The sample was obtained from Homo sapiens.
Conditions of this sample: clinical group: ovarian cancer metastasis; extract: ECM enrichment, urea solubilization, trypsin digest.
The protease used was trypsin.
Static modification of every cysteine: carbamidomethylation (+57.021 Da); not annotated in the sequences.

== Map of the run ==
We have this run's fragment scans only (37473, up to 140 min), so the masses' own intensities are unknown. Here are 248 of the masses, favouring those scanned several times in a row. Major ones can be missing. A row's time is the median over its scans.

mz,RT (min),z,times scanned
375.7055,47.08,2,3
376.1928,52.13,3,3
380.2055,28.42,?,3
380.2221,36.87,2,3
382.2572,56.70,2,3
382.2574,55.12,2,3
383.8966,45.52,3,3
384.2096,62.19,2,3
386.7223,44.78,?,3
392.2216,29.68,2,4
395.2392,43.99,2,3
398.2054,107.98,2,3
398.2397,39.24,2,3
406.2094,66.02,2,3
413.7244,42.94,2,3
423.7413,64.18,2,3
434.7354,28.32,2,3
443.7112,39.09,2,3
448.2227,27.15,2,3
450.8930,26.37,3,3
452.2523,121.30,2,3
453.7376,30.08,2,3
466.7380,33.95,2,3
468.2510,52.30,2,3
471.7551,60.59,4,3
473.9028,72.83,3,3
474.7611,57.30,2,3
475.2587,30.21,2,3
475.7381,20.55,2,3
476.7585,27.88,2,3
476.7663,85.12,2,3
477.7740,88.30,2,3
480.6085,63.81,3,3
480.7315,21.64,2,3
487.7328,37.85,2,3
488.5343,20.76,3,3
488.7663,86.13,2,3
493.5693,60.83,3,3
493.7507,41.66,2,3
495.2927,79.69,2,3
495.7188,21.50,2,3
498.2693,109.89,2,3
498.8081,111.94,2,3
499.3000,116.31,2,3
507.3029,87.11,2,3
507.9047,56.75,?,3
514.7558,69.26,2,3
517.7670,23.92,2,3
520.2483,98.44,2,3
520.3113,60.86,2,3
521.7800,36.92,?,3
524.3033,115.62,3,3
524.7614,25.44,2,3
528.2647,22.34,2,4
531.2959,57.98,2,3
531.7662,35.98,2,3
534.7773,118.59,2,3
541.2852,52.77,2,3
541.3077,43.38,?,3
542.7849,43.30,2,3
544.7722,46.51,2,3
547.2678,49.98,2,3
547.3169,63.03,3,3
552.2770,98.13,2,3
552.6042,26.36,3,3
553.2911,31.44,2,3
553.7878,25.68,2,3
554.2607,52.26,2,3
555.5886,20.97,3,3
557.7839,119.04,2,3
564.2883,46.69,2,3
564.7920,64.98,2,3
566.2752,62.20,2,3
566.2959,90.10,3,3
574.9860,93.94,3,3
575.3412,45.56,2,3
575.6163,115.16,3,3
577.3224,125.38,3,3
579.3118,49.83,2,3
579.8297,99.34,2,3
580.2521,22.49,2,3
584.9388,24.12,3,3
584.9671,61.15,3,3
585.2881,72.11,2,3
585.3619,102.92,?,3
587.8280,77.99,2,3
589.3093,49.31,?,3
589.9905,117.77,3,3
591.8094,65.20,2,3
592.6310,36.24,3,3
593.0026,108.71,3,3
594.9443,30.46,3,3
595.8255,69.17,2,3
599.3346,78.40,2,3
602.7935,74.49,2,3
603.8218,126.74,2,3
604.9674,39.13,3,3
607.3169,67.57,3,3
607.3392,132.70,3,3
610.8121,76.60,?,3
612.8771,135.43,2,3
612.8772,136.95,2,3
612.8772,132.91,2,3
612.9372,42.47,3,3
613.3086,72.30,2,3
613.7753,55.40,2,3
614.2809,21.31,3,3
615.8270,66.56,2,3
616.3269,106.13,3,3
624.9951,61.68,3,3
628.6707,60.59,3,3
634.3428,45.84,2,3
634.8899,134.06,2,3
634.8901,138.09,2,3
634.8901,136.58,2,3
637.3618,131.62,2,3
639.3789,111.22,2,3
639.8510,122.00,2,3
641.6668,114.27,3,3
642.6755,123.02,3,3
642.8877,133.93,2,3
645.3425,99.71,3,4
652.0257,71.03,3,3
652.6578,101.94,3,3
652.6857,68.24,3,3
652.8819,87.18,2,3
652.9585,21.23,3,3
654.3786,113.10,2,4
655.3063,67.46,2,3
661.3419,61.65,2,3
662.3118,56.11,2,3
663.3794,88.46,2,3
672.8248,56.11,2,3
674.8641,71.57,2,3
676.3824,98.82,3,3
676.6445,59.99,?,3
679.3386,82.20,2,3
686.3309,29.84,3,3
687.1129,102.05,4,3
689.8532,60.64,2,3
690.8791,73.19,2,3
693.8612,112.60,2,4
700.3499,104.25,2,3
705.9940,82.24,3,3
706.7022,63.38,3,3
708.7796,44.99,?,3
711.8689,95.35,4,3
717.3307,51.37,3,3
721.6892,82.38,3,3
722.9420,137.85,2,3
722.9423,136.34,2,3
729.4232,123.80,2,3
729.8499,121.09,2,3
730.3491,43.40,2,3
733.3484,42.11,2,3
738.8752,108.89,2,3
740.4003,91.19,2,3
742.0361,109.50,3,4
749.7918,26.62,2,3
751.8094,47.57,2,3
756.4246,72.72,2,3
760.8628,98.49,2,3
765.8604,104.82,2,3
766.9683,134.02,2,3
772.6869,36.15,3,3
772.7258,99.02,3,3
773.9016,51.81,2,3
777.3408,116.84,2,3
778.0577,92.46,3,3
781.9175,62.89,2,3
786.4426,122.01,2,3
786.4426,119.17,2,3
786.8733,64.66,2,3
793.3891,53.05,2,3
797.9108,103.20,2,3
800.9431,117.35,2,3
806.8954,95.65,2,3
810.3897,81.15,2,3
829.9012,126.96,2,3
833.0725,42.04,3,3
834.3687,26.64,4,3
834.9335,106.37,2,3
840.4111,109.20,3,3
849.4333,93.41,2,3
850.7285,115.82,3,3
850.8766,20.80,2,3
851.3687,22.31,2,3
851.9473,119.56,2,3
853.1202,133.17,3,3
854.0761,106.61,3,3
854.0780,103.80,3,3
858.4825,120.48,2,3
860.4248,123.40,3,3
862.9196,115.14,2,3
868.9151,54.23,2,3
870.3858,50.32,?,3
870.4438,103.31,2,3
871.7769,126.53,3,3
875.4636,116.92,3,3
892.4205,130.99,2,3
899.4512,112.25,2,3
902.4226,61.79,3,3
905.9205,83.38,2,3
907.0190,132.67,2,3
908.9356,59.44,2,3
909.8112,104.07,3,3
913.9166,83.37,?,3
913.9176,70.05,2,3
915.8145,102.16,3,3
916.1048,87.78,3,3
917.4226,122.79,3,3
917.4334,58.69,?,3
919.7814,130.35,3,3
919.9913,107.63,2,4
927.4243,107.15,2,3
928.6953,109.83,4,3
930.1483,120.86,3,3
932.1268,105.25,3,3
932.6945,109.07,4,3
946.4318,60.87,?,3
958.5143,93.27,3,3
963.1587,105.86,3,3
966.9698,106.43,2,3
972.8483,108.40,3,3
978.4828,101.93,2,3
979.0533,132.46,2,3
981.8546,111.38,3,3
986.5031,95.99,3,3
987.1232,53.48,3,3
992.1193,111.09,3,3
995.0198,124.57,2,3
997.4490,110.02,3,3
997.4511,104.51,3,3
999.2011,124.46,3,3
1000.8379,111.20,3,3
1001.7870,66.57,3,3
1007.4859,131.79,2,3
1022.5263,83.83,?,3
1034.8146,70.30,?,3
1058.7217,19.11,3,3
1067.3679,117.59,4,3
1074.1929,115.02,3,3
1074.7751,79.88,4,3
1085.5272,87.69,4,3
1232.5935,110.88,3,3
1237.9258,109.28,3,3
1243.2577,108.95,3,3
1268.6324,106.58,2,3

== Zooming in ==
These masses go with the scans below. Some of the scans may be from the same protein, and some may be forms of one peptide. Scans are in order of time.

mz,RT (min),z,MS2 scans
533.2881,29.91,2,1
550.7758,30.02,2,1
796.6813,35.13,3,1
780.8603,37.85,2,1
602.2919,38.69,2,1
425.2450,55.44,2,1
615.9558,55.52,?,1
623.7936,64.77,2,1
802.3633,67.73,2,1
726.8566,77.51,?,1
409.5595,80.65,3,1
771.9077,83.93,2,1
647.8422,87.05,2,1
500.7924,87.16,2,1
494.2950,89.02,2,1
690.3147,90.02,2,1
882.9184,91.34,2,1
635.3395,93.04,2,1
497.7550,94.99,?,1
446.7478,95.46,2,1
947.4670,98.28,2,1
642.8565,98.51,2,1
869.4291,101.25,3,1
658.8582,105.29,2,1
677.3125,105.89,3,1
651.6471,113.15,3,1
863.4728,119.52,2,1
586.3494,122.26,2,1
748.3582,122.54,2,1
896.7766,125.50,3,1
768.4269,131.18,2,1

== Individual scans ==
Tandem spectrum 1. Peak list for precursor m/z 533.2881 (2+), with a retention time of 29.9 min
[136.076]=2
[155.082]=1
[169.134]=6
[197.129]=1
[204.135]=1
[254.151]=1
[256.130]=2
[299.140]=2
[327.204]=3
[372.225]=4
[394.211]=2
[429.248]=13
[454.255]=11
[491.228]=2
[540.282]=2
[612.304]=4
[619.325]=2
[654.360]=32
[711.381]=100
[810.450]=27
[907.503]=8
Best candidate: TGPVGPQGPAGK
Certainty: secure, 99%
Protein: Collagen alpha-1(XI) chain (COL11A1, P12107)
Marked peaks:
* 204.14 = y2
* 372.23 = y4
* 429.25 = y5
* 654.36 = y7
* 711.38 = y8
* 810.45 = y9
* 907.50 = y10
* 454.26 = y10^2
* 256.13 = b3
* 540.28 = y6-NH3
* 394.21 = b5-H2O
* 619.33 = b7-H2O
* 155.08 = int(GP)
* 169.13 = int(PV-CO)
* 197.13 = int(PV)
* 254.15 = int(GPV)

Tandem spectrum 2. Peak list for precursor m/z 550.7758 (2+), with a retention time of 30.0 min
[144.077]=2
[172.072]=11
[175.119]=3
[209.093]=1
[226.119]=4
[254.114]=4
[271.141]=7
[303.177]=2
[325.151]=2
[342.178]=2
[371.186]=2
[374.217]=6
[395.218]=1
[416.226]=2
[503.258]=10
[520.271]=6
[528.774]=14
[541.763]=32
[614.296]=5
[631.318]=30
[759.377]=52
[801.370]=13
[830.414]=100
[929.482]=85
Best candidate: (carb)-QVAQQEAQR
Certainty: favoured, 75%
Protein: Prohibitin-2 (PHB2, Q99623), if the peptide is right
Marked peaks:
* 175.12 = y1
* 303.18 = y2
* 374.22 = y3
* 503.26 = y4
* 631.32 = y5
* 759.38 = y6
* 830.41 = y7
* 929.48 = y8
* 172.07 = b1
* 271.14 = b2
* 342.18 = b3
* 614.30 = y5-NH3
* 371.19 = y6-H2O^2
* 254.11 = b2-NH3
* 325.15 = b3-NH3
* 144.08 = a1

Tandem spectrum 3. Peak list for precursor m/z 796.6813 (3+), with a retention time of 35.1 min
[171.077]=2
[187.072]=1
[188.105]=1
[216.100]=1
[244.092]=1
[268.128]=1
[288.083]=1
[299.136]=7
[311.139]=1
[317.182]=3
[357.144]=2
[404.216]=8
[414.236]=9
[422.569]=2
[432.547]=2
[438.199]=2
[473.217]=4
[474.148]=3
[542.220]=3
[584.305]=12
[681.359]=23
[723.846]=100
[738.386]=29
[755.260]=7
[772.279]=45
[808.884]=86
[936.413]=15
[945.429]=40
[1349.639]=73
Best candidate: GEDGDP(ox)GQP(ox)GPP(ox)GPSGEAGPP(ox)GPP(ox)GK
Certainty: outside chance, 35%
Protein: Collagen alpha-1(XI) chain (COL11A1, P12107), if the peptide is right
Marked peaks:
* 317.18 = y3
* 414.24 = y4
* 584.31 = y6
* 681.36 = y7
* 738.39 = y8
* 1349.64 = y15
* 723.85 = y16^2
* 808.88 = y18^2
* 187.07 = b2
* 474.15 = b5
* 772.28 = b8
* 171.08 = int(P(ox)G)
* 268.13 = int(P(ox)GP)
* 288.08 = int(DGD)
* 299.14 = int(P(ox)GQ)
* 438.20 = int(P(ox)GPP(ox)G)

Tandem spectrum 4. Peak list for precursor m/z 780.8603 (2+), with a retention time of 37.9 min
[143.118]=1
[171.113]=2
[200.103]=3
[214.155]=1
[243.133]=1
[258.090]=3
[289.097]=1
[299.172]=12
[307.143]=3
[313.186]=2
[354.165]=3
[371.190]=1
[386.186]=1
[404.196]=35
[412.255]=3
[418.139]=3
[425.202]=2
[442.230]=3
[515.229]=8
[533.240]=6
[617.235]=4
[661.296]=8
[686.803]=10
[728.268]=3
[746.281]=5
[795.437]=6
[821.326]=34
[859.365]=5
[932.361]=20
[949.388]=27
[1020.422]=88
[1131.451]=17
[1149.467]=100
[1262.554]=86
Best candidate: VAQLEAQCQEPCK
Certainty: secure, 99%
Protein: Fibrinogen gamma chain (FGG, P02679)
Marked peaks:
* 307.14 = y2
* 404.20 = y3
* 533.24 = y4
* 661.30 = y5
* 821.33 = y6
* 949.39 = y7
* 1020.42 = y8
* 1149.47 = y9
* 1262.55 = y10
* 171.11 = b2
* 299.17 = b3
* 412.26 = b4
* 386.19 = y3-H2O
* 515.23 = y4-H2O
* 932.36 = y7-NH3
* 1131.45 = y9-H2O
* 686.80 = y11-H2O^2
* 143.12 = a2
* 200.10 = int(AQ)
* 243.13 = int(LE)
* 258.09 = int(PC)
* 289.10 = int(QC)
* 313.19 = int(AQL)
* 371.19 = int(QLE)
* 418.14 = int(CQE)
* 442.23 = int(AQLE)

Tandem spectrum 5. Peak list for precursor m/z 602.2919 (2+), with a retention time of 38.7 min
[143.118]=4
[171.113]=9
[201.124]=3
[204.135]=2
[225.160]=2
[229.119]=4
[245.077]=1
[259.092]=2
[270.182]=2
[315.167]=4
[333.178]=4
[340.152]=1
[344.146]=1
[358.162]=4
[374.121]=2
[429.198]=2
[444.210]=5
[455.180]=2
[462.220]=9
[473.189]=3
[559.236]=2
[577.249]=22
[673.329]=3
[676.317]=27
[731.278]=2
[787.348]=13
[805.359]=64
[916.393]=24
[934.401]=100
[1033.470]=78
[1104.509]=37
Best candidate: VAVEEVDEEGK
Certainty: secure, 99%
Protein: Prelamin-A/C (LMNA, P02545)
Marked peaks:
* 204.14 = y2
* 333.18 = y3
* 462.22 = y4
* 577.25 = y5
* 676.32 = y6
* 805.36 = y7
* 934.40 = y8
* 1033.47 = y9
* 1104.51 = y10
* 171.11 = b2
* 270.18 = b3
* 315.17 = y3-H2O
* 444.21 = y4-H2O
* 559.24 = y5-H2O
* 787.35 = y7-H2O
* 916.39 = y8-H2O
* 143.12 = a2
* 201.12 = int(VE-CO)
* 229.12 = int(VE)
* 245.08 = int(DE)
* 259.09 = int(EE)
* 340.15 = int(VEE-H2O)
* 344.15 = int(EVD)
* 358.16 = int(VEE)
* 374.12 = int(DEE)
* 429.20 = int(AVEE)
* 473.19 = int(EEVD)

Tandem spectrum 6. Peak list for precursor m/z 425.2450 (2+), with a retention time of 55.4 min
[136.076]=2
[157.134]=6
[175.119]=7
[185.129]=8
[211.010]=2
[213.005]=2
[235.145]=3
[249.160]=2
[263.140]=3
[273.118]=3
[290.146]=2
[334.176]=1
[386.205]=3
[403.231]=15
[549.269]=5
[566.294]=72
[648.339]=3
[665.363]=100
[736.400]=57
Best candidate: LAVYIDR
Certainty: secure, 99%
Protein: Prelamin-A/C (LMNA, P02545)
Marked peaks:
* 175.12 = y1
* 290.15 = y2
* 403.23 = y3
* 566.29 = y4
* 665.36 = y5
* 736.40 = y6
* 185.13 = b2
* 273.12 = y2-NH3
* 386.21 = y3-NH3
* 549.27 = y4-NH3
* 648.34 = y5-NH3
* 157.13 = a2
* 235.15 = int(VY-CO)
* 263.14 = int(VY)
* 334.18 = int(AVY)
* 136.08 = immonium Y

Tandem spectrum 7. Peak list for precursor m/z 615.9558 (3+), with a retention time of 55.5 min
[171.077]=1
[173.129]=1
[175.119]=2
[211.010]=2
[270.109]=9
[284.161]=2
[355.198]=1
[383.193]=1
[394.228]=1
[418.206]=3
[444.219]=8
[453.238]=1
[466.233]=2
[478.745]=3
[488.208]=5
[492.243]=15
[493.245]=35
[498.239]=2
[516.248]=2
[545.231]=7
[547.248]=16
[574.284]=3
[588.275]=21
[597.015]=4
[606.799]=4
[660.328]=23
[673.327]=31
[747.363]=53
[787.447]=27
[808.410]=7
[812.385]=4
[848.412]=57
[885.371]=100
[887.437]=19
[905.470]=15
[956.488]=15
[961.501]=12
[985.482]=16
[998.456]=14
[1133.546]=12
Best candidate: RESDGAPGDLTSLENER
Certainty: secure, 99%
Protein: Sorbin and SH3 domain-containing protein 1 (SORBS1, Q9BX66)
Marked peaks:
* 175.12 = y1
* 418.21 = y3
* 547.25 = y4
* 660.33 = y5
* 747.36 = y6
* 848.41 = y7
* 961.50 = y8
* 1133.55 = y10
* 488.21 = b4
* 545.23 = b5
* 885.37 = b9
* 998.46 = b10
* 606.80 = y11-H2O^2
* 270.11 = int(PGD)
* 383.19 = int(PGDL)

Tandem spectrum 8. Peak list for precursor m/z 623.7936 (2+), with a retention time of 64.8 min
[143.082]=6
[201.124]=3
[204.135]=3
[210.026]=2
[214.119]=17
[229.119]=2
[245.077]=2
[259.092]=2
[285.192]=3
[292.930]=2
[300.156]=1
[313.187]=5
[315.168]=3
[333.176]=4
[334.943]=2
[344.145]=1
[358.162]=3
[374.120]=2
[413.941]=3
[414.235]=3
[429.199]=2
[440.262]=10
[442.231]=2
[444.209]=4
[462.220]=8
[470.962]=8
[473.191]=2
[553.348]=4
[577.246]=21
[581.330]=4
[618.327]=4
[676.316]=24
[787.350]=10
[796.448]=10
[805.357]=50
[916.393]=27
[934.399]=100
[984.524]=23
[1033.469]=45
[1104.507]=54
Relative to scan 5, this peptide measures about 43.00 Da heavier. Shared peaks include scan 5's y3, y4, y5, y6, y7, y8, y9 and y10. Shifted by that mass: that scan's b2 to 214.12, b3 to 313.19.
Best candidate: (carb)-VAVEEVDEEGK
Certainty: favoured, 80%
Protein: Prelamin-A/C (LMNA, P02545), if the peptide is right
Marked peaks:
* 204.14 = y2
* 333.18 = y3
* 462.22 = y4
* 577.25 = y5
* 676.32 = y6
* 805.36 = y7
* 934.40 = y8
* 1033.47 = y9
* 1104.51 = y10
* 143.08 = b1
* 214.12 = b2
* 313.19 = b3
* 442.23 = b4
* 315.17 = y3-H2O
* 444.21 = y4-H2O
* 787.35 = y7-H2O
* 916.39 = y8-H2O
* 285.19 = a3
* 414.24 = a4
* 201.12 = int(VE-CO)
* 229.12 = int(VE)
* 245.08 = int(DE)
* 259.09 = int(EE)
* 300.16 = int(AVE)
* 344.15 = int(EVD)
* 358.16 = int(VEE)
* 374.12 = int(DEE)
* 429.20 = int(AVEE)
* 473.19 = int(EEVD)

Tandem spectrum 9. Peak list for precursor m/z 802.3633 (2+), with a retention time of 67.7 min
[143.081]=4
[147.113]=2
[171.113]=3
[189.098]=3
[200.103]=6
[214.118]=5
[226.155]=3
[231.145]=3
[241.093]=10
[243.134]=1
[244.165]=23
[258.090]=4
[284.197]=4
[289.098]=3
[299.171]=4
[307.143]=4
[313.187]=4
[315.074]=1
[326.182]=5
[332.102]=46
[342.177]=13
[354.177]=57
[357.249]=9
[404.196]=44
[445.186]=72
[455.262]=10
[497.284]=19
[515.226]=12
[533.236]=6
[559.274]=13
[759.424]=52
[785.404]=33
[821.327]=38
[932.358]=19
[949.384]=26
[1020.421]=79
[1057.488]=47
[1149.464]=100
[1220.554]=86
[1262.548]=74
Relative to scan 4, this peptide measures about 43.01 Da heavier. Recurring here: scan 4's y2, y3, y4, y6, y7, y8, y9 and y10. Shifted by that mass: that scan's b2 to 214.12, b3 to 342.18, b4 to 455.26.
Best candidate: (carb)-VAQLEAQCQEPCK
Certainty: probable, 85%
Protein: Fibrinogen gamma chain (FGG, P02679)
Marked peaks:
* 147.11 = y1
* 307.14 = y2
* 404.20 = y3
* 533.24 = y4
* 821.33 = y6
* 949.38 = y7
* 1020.42 = y8
* 1149.46 = y9
* 1262.55 = y10
* 143.08 = b1
* 214.12 = b2
* 342.18 = b3
* 455.26 = b4
* 515.23 = y4-H2O
* 932.36 = y7-NH3
* 200.10 = int(AQ)
* 243.13 = int(LE)
* 258.09 = int(PC)
* 289.10 = int(QC)
* 313.19 = int(AQL)

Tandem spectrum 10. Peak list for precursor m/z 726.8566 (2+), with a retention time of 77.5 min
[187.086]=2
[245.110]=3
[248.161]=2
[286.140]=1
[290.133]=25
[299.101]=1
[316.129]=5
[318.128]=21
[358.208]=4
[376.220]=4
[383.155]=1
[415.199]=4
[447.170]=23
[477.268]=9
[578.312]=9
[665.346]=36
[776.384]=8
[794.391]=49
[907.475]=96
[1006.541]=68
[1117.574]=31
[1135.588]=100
Best candidate: MWEVLESTTQTK
Certainty: secure, 99%
Protein: Spectrin beta chain, non-erythrocytic 1 (SPTBN1, Q01082)
Marked peaks:
* 248.16 = y2
* 376.22 = y3
* 477.27 = y4
* 578.31 = y5
* 665.35 = y6
* 794.39 = y7
* 907.48 = y8
* 1006.54 = y9
* 1135.59 = y10
* 318.13 = b2
* 447.17 = b3
* 358.21 = y3-H2O
* 776.38 = y7-H2O
* 1117.57 = y10-H2O
* 290.13 = a2
* 316.13 = int(WE)
* 415.20 = int(WEV)

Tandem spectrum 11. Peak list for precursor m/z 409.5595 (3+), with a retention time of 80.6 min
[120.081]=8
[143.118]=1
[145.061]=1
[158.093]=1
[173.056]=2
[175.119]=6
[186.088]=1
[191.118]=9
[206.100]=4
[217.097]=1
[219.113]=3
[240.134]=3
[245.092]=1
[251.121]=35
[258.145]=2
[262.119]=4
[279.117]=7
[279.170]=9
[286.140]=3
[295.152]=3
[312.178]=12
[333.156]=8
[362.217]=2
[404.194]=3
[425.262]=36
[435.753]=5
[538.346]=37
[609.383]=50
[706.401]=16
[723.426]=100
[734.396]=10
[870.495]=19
Best candidate: DGLAFNALIHR
Certainty: secure, 99%
Protein: Alpha-actinin-4 (ACTN4, O43707) (or a close relative)
Marked peaks:
* 175.12 = y1
* 312.18 = y2
* 425.26 = y3
* 538.35 = y4
* 609.38 = y5
* 723.43 = y6
* 362.22 = y6^2
* 870.50 = y7
* 435.75 = y7^2
* 173.06 = b2
* 286.14 = b3
* 158.09 = y1-NH3
* 295.15 = y2-NH3
* 706.40 = y6-NH3
* 145.06 = a2
* 258.15 = a3
* 186.09 = int(NA)
* 191.12 = int(AF-CO)
* 219.11 = int(AF)
* 262.12 = int(FN)
* 333.16 = int(AFN)
* 404.19 = int(AFNA)
* 120.08 = immonium F

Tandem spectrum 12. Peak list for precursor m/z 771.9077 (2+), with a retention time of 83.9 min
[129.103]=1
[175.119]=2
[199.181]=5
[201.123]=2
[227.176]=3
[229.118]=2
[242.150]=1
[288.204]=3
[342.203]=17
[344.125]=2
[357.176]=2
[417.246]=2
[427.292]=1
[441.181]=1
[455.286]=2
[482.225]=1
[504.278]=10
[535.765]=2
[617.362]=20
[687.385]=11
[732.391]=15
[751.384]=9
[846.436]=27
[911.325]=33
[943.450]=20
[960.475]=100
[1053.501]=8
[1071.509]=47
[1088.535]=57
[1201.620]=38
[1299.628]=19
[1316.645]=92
Best candidate: LLDLQNNDISELR
Certainty: secure, 99%
Protein: Biglycan (BGN, P21810)
Marked peaks:
* 175.12 = y1
* 288.20 = y2
* 417.25 = y3
* 504.28 = y4
* 617.36 = y5
* 732.39 = y6
* 846.44 = y7
* 960.48 = y8
* 1088.54 = y9
* 1201.62 = y10
* 1316.65 = y11
* 227.18 = b2
* 342.20 = b3
* 455.29 = b4
* 943.45 = y8-NH3
* 1071.51 = y9-NH3
* 535.77 = y9-H2O^2
* 1299.63 = y11-NH3
* 199.18 = a2
* 427.29 = a4
* 201.12 = int(IS)
* 229.12 = int(LD)
* 242.15 = int(LQ)
* 357.18 = int(DLQ)

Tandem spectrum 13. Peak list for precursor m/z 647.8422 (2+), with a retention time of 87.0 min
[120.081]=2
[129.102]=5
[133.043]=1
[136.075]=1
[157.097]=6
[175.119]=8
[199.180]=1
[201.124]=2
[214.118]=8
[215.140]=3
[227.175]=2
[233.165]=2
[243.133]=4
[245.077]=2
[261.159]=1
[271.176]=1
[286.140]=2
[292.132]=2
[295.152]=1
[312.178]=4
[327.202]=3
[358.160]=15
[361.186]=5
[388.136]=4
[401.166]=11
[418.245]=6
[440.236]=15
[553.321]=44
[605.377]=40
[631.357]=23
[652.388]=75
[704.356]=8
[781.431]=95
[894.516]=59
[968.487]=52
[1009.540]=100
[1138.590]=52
Best candidate: (carb)-LEDLEVIQHR
Certainty: probable, 85%
Protein: Spectrin beta chain, non-erythrocytic 1 (SPTBN1, Q01082)
Marked peaks:
* 175.12 = y1
* 312.18 = y2
* 440.24 = y3
* 553.32 = y4
* 652.39 = y5
* 781.43 = y6
* 894.52 = y7
* 1009.54 = y8
* 1138.59 = y9
* 157.10 = b1
* 286.14 = b2
* 401.17 = b3
* 295.15 = y2-NH3
* 129.10 = a1
* 215.14 = int(LE-CO)
* 243.13 = int(LE)
* 245.08 = int(ED)
* 358.16 = int(EDL)

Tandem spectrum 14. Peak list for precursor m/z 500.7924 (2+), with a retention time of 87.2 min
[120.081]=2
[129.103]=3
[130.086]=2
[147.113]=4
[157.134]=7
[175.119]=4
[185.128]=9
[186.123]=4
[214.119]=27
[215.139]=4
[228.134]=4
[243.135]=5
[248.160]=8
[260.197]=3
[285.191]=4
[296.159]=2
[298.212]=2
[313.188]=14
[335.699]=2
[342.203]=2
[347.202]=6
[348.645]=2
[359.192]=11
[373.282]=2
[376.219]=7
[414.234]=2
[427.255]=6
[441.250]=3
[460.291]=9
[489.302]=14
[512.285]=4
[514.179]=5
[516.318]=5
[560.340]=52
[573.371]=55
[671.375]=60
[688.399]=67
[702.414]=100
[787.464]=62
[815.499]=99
Best candidate: (carb)-GLVQALQTK
Certainty: probable, 85%
Protein: Fatty acid synthase (FASN, P49327)
Marked peaks:
* 147.11 = y1
* 248.16 = y2
* 376.22 = y3
* 489.30 = y4
* 560.34 = y5
* 688.40 = y6
* 787.46 = y7
* 214.12 = b2
* 313.19 = b3
* 441.25 = b4
* 512.29 = b5
* 129.10 = y1-H2O
* 130.09 = y1-NH3
* 359.19 = y3-NH3
* 671.38 = y6-NH3
* 335.70 = y6-H2O^2
* 186.12 = a2
* 285.19 = a3
* 157.13 = int(AL-CO)
* 185.13 = int(AL)
* 228.13 = int(VQ)
* 414.23 = int(ALQT)

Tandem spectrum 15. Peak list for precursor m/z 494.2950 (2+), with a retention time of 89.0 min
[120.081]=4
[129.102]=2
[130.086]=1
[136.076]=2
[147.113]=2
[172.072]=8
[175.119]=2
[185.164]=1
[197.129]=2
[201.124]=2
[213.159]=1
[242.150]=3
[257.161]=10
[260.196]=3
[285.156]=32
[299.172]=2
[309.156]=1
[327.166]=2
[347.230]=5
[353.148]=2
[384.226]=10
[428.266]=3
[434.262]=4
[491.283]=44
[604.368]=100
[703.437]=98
Best candidate: (carb)-GALVLGSSLK
Certainty: probable, 85%
Protein: Glycogenin-1 (GYG1, P46976)
Marked peaks:
* 147.11 = y1
* 260.20 = y2
* 347.23 = y3
* 434.26 = y4
* 491.28 = y5
* 604.37 = y6
* 703.44 = y7
* 172.07 = b2
* 285.16 = b3
* 384.23 = b4
* 129.10 = y1-H2O
* 130.09 = y1-NH3
* 257.16 = a3
* 185.16 = int(LV-CO)
* 201.12 = int(SL)
* 213.16 = int(LV)

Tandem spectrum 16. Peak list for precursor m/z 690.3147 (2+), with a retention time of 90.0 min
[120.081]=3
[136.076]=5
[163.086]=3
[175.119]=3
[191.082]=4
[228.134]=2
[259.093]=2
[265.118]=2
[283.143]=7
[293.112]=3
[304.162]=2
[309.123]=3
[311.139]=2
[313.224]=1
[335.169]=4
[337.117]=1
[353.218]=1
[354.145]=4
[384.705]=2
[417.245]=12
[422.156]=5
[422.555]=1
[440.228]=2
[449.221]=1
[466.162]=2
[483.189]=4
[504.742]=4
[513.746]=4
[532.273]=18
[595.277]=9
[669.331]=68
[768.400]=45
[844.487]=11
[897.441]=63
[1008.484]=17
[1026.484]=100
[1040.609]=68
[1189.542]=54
Best candidate: (carb)-FYEEVHDLER
Certainty: favoured, 80%
Protein: Nucleosome assembly protein 1-like 4 (NAP1L4, Q99733) (or a close relative), if the peptide is right
Marked peaks:
* 175.12 = y1
* 304.16 = y2
* 417.25 = y3
* 532.27 = y4
* 669.33 = y5
* 335.17 = y5^2
* 768.40 = y6
* 384.71 = y6^2
* 897.44 = y7
* 449.22 = y7^2
* 1026.48 = y8
* 513.75 = y8^2
* 1189.54 = y9
* 595.28 = y9^2
* 191.08 = b1
* 354.15 = b2
* 483.19 = b3
* 504.74 = y8-H2O^2
* 163.09 = a1
* 259.09 = int(EE)
* 265.12 = int(YE-CO)
* 293.11 = int(YE)
* 422.16 = int(YEE)
* 120.08 = immonium F
* 136.08 = immonium Y

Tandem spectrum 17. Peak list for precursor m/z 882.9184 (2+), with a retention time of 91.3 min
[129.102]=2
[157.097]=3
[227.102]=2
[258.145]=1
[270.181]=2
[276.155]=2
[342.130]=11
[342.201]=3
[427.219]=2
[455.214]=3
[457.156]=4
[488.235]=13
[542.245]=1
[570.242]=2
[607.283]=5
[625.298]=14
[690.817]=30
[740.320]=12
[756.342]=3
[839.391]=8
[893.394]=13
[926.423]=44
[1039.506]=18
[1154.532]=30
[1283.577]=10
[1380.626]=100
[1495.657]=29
Best candidate: (carb)-LLDPEDISVDHPDEK
Certainty: probable, 85%
Protein: Spectrin beta chain, non-erythrocytic 1 (SPTBN1, Q01082)
Marked peaks:
* 276.16 = y2
* 488.24 = y4
* 625.30 = y5
* 740.32 = y6
* 839.39 = y7
* 926.42 = y8
* 1039.51 = y9
* 1154.53 = y10
* 1283.58 = y11
* 1380.63 = y12
* 690.82 = y12^2
* 1495.66 = y13
* 157.10 = b1
* 270.18 = b2
* 258.15 = y2-H2O
* 607.28 = y5-H2O
* 129.10 = a1
* 227.10 = int(PE)
* 342.13 = int(DPE)
* 455.21 = int(LDPE)
* 457.16 = int(DPED)
* 542.25 = int(PEDIS)

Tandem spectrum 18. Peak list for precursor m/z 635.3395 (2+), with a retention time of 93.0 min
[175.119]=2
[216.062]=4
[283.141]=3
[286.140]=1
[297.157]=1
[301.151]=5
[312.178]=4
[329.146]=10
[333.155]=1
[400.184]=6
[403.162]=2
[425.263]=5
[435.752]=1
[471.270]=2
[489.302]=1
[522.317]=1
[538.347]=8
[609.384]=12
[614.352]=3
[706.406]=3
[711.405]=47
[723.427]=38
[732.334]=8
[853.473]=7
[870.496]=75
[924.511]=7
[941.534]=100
Against scan 11, this peptide measures about 43.01 Da heavier. Shared peaks include that scan's y1, y2, y3, y4, y5, y6, y7 and y7^2. Shifted by that mass: that scan's b2 to 216.06, b3 to 329.15.
Best candidate: (carb)-DGLAFNALIHR
Certainty: probable, 85%
Protein: Alpha-actinin-4 (ACTN4, O43707) (or a close relative)
Marked peaks:
* 175.12 = y1
* 312.18 = y2
* 425.26 = y3
* 538.35 = y4
* 609.38 = y5
* 723.43 = y6
* 870.50 = y7
* 435.75 = y7^2
* 941.53 = y8
* 471.27 = y8^2
* 216.06 = b2
* 329.15 = b3
* 400.18 = b4
* 732.33 = b7
* 706.41 = y6-NH3
* 853.47 = y7-NH3
* 924.51 = y8-NH3
* 301.15 = a3
* 333.16 = int(AFN)

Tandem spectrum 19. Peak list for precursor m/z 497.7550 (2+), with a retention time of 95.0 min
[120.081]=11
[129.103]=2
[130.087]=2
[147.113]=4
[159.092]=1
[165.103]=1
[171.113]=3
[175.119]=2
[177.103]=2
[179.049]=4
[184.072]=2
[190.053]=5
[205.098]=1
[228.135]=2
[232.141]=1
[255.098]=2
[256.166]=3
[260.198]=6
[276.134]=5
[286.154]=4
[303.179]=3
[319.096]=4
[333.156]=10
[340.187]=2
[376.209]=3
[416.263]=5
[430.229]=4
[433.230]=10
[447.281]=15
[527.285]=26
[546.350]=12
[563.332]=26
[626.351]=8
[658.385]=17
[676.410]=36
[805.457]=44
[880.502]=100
Best candidate: (ac)-M(ox)ELFLAGR
Certainty: secure, 99%
Protein: L-xylulose reductase (DCXR, Q7Z4W1)
Marked peaks:
* 175.12 = y1
* 232.14 = y2
* 303.18 = y3
* 416.26 = y4
* 563.33 = y5
* 676.41 = y6
* 805.46 = y7
* 190.05 = b1
* 319.10 = b2
* 286.15 = y3-NH3
* 255.10 = b2-CH4SO
* 120.08 = immonium F

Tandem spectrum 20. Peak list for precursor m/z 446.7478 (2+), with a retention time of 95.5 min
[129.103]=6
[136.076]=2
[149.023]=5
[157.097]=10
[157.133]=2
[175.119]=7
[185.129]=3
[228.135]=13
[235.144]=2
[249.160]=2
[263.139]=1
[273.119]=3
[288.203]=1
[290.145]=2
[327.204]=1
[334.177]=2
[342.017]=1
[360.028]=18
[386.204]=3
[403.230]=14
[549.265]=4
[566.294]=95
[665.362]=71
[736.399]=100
Against scan 6, the neutral mass is about 43.01 Da heavier. Recurring here: scan 6's y1, y2, y3, y4, y5 and y6. Moved by the same mass: that scan's b2 to 228.14.
Best candidate: (carb)-LAVYIDR
Certainty: probable, 85%
Protein: Prelamin-A/C (LMNA, P02545)
Marked peaks:
* 175.12 = y1
* 290.15 = y2
* 403.23 = y3
* 566.29 = y4
* 665.36 = y5
* 736.40 = y6
* 157.10 = b1
* 228.14 = b2
* 327.20 = b3
* 273.12 = y2-NH3
* 386.20 = y3-NH3
* 549.27 = y4-NH3
* 129.10 = a1
* 235.14 = int(VY-CO)
* 263.14 = int(VY)
* 334.18 = int(AVY)
* 136.08 = immonium Y

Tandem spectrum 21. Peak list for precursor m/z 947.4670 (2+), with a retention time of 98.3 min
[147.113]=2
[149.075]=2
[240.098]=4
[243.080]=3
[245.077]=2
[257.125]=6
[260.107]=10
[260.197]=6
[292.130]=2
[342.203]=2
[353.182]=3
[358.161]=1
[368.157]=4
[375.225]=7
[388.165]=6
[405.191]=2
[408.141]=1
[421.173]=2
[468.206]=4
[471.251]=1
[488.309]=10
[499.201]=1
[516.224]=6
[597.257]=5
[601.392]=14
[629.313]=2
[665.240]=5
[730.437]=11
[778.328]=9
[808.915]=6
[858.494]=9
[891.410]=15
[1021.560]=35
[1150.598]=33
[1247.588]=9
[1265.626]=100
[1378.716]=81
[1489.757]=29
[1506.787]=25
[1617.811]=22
Best candidate: MQQQLDEYQELLDIK
Certainty: secure, 99%
Protein: Prelamin-A/C (LMNA, P02545)
Marked peaks:
* 147.11 = y1
* 260.20 = y2
* 375.23 = y3
* 488.31 = y4
* 601.39 = y5
* 730.44 = y6
* 858.49 = y7
* 1021.56 = y8
* 1150.60 = y9
* 1265.63 = y10
* 1378.72 = y11
* 260.11 = b2
* 388.17 = b3
* 516.22 = b4
* 629.31 = b5
* 1489.76 = y12-NH3
* 1617.81 = y13-NH3
* 808.92 = y13-H2O^2
* 243.08 = b2-NH3
* 499.20 = b4-NH3
* 245.08 = int(DE)
* 257.13 = int(QQ)
* 292.13 = int(YQ)
* 342.20 = int(LLD)
* 358.16 = int(LDE)
* 408.14 = int(DEY)
* 421.17 = int(EYQ)

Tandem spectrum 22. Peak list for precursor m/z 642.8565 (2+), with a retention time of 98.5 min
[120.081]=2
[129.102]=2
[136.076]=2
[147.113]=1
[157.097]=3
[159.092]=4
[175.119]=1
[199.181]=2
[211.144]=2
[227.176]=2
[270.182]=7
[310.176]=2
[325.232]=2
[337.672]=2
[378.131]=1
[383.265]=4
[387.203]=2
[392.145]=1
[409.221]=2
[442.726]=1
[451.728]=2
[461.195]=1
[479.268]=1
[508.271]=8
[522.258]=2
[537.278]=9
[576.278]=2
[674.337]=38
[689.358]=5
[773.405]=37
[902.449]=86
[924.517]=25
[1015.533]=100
Best candidate: (carb)-LILEVHQFSR
Certainty: probable, 85%
Protein: Spectrin beta chain, non-erythrocytic 1 (SPTBN1, Q01082)
Marked peaks:
* 175.12 = y1
* 409.22 = y3
* 537.28 = y4
* 674.34 = y5
* 337.67 = y5^2
* 773.41 = y6
* 387.20 = y6^2
* 902.45 = y7
* 451.73 = y7^2
* 1015.53 = y8
* 508.27 = y8^2
* 157.10 = b1
* 270.18 = b2
* 383.27 = b3
* 442.73 = y7-H2O^2
* 129.10 = a1
* 199.18 = int(IL-CO)
* 227.18 = int(IL)
* 120.08 = immonium F

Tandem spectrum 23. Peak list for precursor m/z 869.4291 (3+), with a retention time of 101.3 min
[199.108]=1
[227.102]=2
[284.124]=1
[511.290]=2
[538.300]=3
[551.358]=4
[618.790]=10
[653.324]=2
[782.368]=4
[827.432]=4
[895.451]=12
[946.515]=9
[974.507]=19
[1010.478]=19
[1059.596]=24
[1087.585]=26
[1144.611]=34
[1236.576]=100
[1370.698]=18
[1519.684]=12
Best candidate: SRPQTGLSFLGPEPEDLEDLYSR
Certainty: probable, 90%
Protein: 26S proteasome regulatory subunit 6B (PSMC4, P43686)
Marked peaks:
* 538.30 = y4
* 653.32 = y5
* 782.37 = y6
* 895.45 = y7
* 1010.48 = y8
* 1236.58 = y10
* 618.79 = y10^2
* 1519.68 = y13
* 827.43 = b8
* 974.51 = b9
* 1087.59 = b10
* 1144.61 = b11
* 1370.70 = b13
* 946.52 = a9
* 1059.60 = a10
* 199.11 = int(PE-CO)
* 227.10 = int(PE)
* 284.12 = int(GPE)

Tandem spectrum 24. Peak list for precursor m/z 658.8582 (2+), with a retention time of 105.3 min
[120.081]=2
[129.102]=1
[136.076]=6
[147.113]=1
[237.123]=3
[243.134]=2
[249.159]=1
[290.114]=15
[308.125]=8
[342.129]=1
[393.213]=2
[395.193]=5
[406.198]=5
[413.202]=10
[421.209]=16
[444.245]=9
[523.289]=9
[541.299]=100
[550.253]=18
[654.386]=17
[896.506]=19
Best candidate: (carb)-TYIELLPPAEK
Certainty: probable, 90%
Protein: Sorbin and SH3 domain-containing protein 1 (SORBS1, Q9BX66)
Marked peaks:
* 147.11 = y1
* 444.25 = y4
* 541.30 = y5
* 654.39 = y6
* 896.51 = y8
* 308.13 = b2
* 421.21 = b3
* 550.25 = b4
* 129.10 = y1-H2O
* 523.29 = y5-H2O
* 290.11 = b2-H2O
* 393.21 = a3
* 243.13 = int(IE)
* 395.19 = int(PPAE)
* 406.20 = int(YIE)
* 136.08 = immonium Y

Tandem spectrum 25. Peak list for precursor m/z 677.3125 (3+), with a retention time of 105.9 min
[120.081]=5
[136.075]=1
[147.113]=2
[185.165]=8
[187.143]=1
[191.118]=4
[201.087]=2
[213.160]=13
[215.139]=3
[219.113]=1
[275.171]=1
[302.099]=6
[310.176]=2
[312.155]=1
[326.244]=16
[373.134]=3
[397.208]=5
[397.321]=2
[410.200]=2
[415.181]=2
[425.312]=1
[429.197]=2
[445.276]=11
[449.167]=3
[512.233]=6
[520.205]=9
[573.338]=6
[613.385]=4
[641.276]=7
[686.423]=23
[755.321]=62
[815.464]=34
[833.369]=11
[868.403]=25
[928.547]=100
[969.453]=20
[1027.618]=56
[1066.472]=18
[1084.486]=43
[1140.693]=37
Best candidate: AFDDAIAELDTLNEDSYK
Certainty: secure, 99%
Protein: 14-3-3 protein gamma (YWHAG, P61981) (or a close relative)
Marked peaks:
* 147.11 = y1
* 310.18 = y2
* 397.21 = y3
* 512.23 = y4
* 641.28 = y5
* 755.32 = y6
* 868.40 = y7
* 969.45 = y8
* 1084.49 = y9
* 219.11 = b2
* 449.17 = b4
* 520.21 = b5
* 833.37 = b8
* 1066.47 = y9-H2O
* 191.12 = a2
* 187.14 = int(TL-CO)
* 201.09 = int(AE)
* 215.14 = int(TL)
* 302.10 = int(DDA)
* 415.18 = int(DDAI)
* 429.20 = int(AELD)
* 120.08 = immonium F
* 136.08 = immonium Y

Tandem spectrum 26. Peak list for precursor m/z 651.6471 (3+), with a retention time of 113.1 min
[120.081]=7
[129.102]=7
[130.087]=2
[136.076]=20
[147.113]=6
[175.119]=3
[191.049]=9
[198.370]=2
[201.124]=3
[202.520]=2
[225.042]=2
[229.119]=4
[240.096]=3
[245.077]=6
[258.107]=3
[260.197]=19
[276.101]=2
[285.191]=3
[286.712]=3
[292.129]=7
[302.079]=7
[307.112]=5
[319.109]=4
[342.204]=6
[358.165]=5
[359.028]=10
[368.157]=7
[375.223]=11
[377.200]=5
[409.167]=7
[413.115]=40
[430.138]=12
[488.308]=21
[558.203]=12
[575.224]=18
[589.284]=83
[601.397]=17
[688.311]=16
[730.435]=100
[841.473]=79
Compared with scan 21, the neutral mass is about 59.00 Da heavier. Shared peaks include scan 21's y1, y2, y3, y4, y5 and y6. Moved by the same mass: scan 21's b2 to 319.11, b4 to 575.22, b5 to 688.31.
Best candidate: (carb)-M(ox)QQQLDEYQELLDIK
Certainty: probable, 90%
Protein: Prelamin-A/C (LMNA, P02545)
Marked peaks:
* 147.11 = y1
* 260.20 = y2
* 375.22 = y3
* 488.31 = y4
* 601.40 = y5
* 730.44 = y6
* 191.05 = b1
* 319.11 = b2
* 575.22 = b4
* 688.31 = b5
* 129.10 = y1-H2O
* 130.09 = y1-NH3
* 841.47 = y7-NH3
* 302.08 = b2-NH3
* 430.14 = b3-NH3
* 558.20 = b4-NH3
* 201.12 = int(LD-CO)
* 229.12 = int(LD)
* 240.10 = int(QE-H2O)
* 245.08 = int(DE)
* 258.11 = int(QE)
* 292.13 = int(YQ)
* 342.20 = int(LLD)
* 136.08 = immonium Y

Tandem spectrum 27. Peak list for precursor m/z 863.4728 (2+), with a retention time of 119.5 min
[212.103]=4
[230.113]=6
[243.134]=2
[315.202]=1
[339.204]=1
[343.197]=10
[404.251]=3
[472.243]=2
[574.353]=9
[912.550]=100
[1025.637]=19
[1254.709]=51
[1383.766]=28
Best candidate: (carb)-SVLEGGDIPLQGLSGLK
Certainty: uncertain, 40%
Protein: Sorbin and SH3 domain-containing protein 1 (SORBS1, Q9BX66), if the peptide is right
Marked peaks:
* 404.25 = y4
* 574.35 = y6
* 912.55 = y9
* 1025.64 = y10
* 1254.71 = y13
* 1383.77 = y14
* 230.11 = b2
* 343.20 = b3
* 472.24 = b4
* 212.10 = b2-H2O
* 315.20 = a3
* 243.13 = int(LE)
* 339.20 = int(PLQ)

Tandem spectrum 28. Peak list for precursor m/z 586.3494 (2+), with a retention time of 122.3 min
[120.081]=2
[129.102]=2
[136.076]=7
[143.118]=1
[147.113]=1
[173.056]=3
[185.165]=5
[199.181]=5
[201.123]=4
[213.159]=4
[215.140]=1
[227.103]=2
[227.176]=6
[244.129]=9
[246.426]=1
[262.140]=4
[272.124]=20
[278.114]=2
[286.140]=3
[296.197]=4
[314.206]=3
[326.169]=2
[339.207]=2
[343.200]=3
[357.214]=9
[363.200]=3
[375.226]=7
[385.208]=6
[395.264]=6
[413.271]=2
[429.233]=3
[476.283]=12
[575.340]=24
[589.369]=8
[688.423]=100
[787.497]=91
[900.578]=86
Best candidate: DGIVVIIDISK
Certainty: secure, 99%
Protein: Gem-associated protein 5 (GEMIN5, Q8TEQ6)
Marked peaks:
* 147.11 = y1
* 575.34 = y5
* 688.42 = y6
* 787.50 = y7
* 173.06 = b2
* 286.14 = b3
* 385.21 = b4
* 129.10 = y1-H2O
* 357.21 = a4
* 185.17 = int(IV-CO)
* 199.18 = int(II-CO)
* 201.12 = int(IS)
* 213.16 = int(IV)
* 227.18 = int(II)
* 429.23 = int(IDIS)

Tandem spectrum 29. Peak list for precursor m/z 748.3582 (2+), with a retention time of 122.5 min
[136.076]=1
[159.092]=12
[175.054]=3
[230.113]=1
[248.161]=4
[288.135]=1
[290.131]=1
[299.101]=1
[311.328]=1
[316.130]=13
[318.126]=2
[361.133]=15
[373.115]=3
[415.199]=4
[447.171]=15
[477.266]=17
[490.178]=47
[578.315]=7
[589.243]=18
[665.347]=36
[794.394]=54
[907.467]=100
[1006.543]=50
Against scan 10, the neutral mass is about 43.00 Da heavier. Recurring here: that scan's y2, y4, y5, y6, y7, y8 and y9. Shifted by that mass: that scan's b2 to 361.13, b3 to 490.18.
Best candidate: (carb)-MWEVLESTTQTK
Certainty: probable, 90%
Protein: Spectrin beta chain, non-erythrocytic 1 (SPTBN1, Q01082)
Marked peaks:
* 248.16 = y2
* 477.27 = y4
* 578.32 = y5
* 665.35 = y6
* 794.39 = y7
* 907.47 = y8
* 1006.54 = y9
* 175.05 = b1
* 361.13 = b2
* 490.18 = b3
* 589.24 = b4
* 230.11 = int(TQ)
* 288.14 = int(WE-CO)
* 316.13 = int(WE)
* 415.20 = int(WEV)
* 159.09 = immonium W

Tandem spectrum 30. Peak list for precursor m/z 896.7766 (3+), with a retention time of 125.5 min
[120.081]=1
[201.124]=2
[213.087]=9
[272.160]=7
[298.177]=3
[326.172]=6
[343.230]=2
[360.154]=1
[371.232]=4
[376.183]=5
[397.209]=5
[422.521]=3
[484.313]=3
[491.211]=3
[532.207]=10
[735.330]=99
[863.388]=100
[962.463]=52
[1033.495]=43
Best candidate: SLAVLGDLNQDGFPDIAVGAPFDGDGK
Certainty: probable, 90%
Protein: Integrin alpha-7 (ITGA7, Q13683)
Marked peaks:
* 376.18 = y4
* 491.21 = y5
* 735.33 = y7
* 863.39 = y9
* 962.46 = y10
* 1033.50 = y11
* 201.12 = b2
* 272.16 = b3
* 371.23 = b4
* 484.31 = b5
* 213.09 = int(PD)
* 326.17 = int(PDI)
* 360.15 = int(FPD)
* 397.21 = int(PDIA)
* 532.21 = int(PFDGD)
* 120.08 = immonium F

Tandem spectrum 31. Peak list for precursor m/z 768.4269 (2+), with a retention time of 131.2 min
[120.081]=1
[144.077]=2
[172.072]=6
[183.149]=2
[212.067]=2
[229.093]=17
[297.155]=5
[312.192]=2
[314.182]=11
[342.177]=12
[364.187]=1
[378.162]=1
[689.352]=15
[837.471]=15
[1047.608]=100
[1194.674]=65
Best candidate: (carb)-QGIFPITYVDVIK
Certainty: uncertain, 40%
Protein: Sorbin and SH3 domain-containing protein 1 (SORBS1, Q9BX66), if the peptide is right
Marked peaks:
* 837.47 = y7
* 1047.61 = y9
* 1194.67 = y10
* 172.07 = b1
* 229.09 = b2
* 342.18 = b3
* 212.07 = b2-NH3
* 144.08 = a1
* 314.18 = a3
* 312.19 = int(PIT)
* 364.19 = int(TYV)
* 689.35 = int(PITYVD)
* 120.08 = immonium F

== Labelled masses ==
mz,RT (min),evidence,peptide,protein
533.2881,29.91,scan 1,TGPVGPQGPAGK,COL11A1
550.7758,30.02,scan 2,(carb)-QVAQQEAQR (uncertain),"PHB2, if the peptide is right"
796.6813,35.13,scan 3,GEDGDP(ox)GQP(ox)GPP(ox)GPSGEAGPP(ox)GPP(ox)GK (only a guess),"COL11A1, if the peptide is right"
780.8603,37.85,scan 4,VAQLEAQCQEPCK,FGG
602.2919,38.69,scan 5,VAVEEVDEEGK,LMNA
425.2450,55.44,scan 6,LAVYIDR,LMNA
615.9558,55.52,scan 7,RESDGAPGDLTSLENER,SORBS1
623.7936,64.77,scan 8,(carb)-VAVEEVDEEGK (uncertain),"LMNA, if the peptide is right"
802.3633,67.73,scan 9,(carb)-VAQLEAQCQEPCK,FGG
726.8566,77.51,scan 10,MWEVLESTTQTK,SPTBN1
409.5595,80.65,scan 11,DGLAFNALIHR,ACTN4 (or a close relative)
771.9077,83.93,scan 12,LLDLQNNDISELR,BGN
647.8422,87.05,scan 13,(carb)-LEDLEVIQHR,SPTBN1
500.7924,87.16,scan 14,(carb)-GLVQALQTK,FASN
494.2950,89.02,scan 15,(carb)-GALVLGSSLK,GYG1
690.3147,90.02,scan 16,(carb)-FYEEVHDLER (uncertain),"NAP1L4 (or a close relative), if the peptide is right"
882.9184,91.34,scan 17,(carb)-LLDPEDISVDHPDEK,SPTBN1
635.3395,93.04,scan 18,(carb)-DGLAFNALIHR,ACTN4 (or a close relative)
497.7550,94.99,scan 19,(ac)-M(ox)ELFLAGR,DCXR
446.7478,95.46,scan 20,(carb)-LAVYIDR,LMNA
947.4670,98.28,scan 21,MQQQLDEYQELLDIK,LMNA
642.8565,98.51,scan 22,(carb)-LILEVHQFSR,SPTBN1
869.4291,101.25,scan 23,SRPQTGLSFLGPEPEDLEDLYSR,PSMC4
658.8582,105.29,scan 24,(carb)-TYIELLPPAEK,SORBS1
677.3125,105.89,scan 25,AFDDAIAELDTLNEDSYK,YWHAG (or a close relative)
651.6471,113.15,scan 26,(carb)-M(ox)QQQLDEYQELLDIK,LMNA
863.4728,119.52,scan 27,(carb)-SVLEGGDIPLQGLSGLK (only a guess),"SORBS1, if the peptide is right"
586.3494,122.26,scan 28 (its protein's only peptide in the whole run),DGIVVIIDISK,GEMIN5 (rests on one peptide)
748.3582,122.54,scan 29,(carb)-MWEVLESTTQTK,SPTBN1
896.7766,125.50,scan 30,SLAVLGDLNQDGFPDIAVGAPFDGDGK,ITGA7
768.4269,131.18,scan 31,(carb)-QGIFPITYVDVIK (only a guess),"SORBS1, if the peptide is right"

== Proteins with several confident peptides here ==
- Scans 5, 6, 20, 21 and 26: 3 peptides of Prelamin-A/C (LMNA, P02545). These scans cover residues 42-48, 352-366 and 440-450 of its 664 residues. Scan 8 may belong here too.
- Scans 7 and 24: 2 peptides of Sorbin and SH3 domain-containing protein 1 (SORBS1, Q9BX66). These scans cover residues 663-679 and 845-855 of its 1292 residues. Scans 27 and 31 may belong here too.
- Scans 10, 13, 17, 22 and 29: 4 peptides of Spectrin beta chain, non-erythrocytic 1 (SPTBN1, Q01082). These scans cover residues 250-264, 881-890, 1361-1372 and 2015-2024 of its 2364 residues.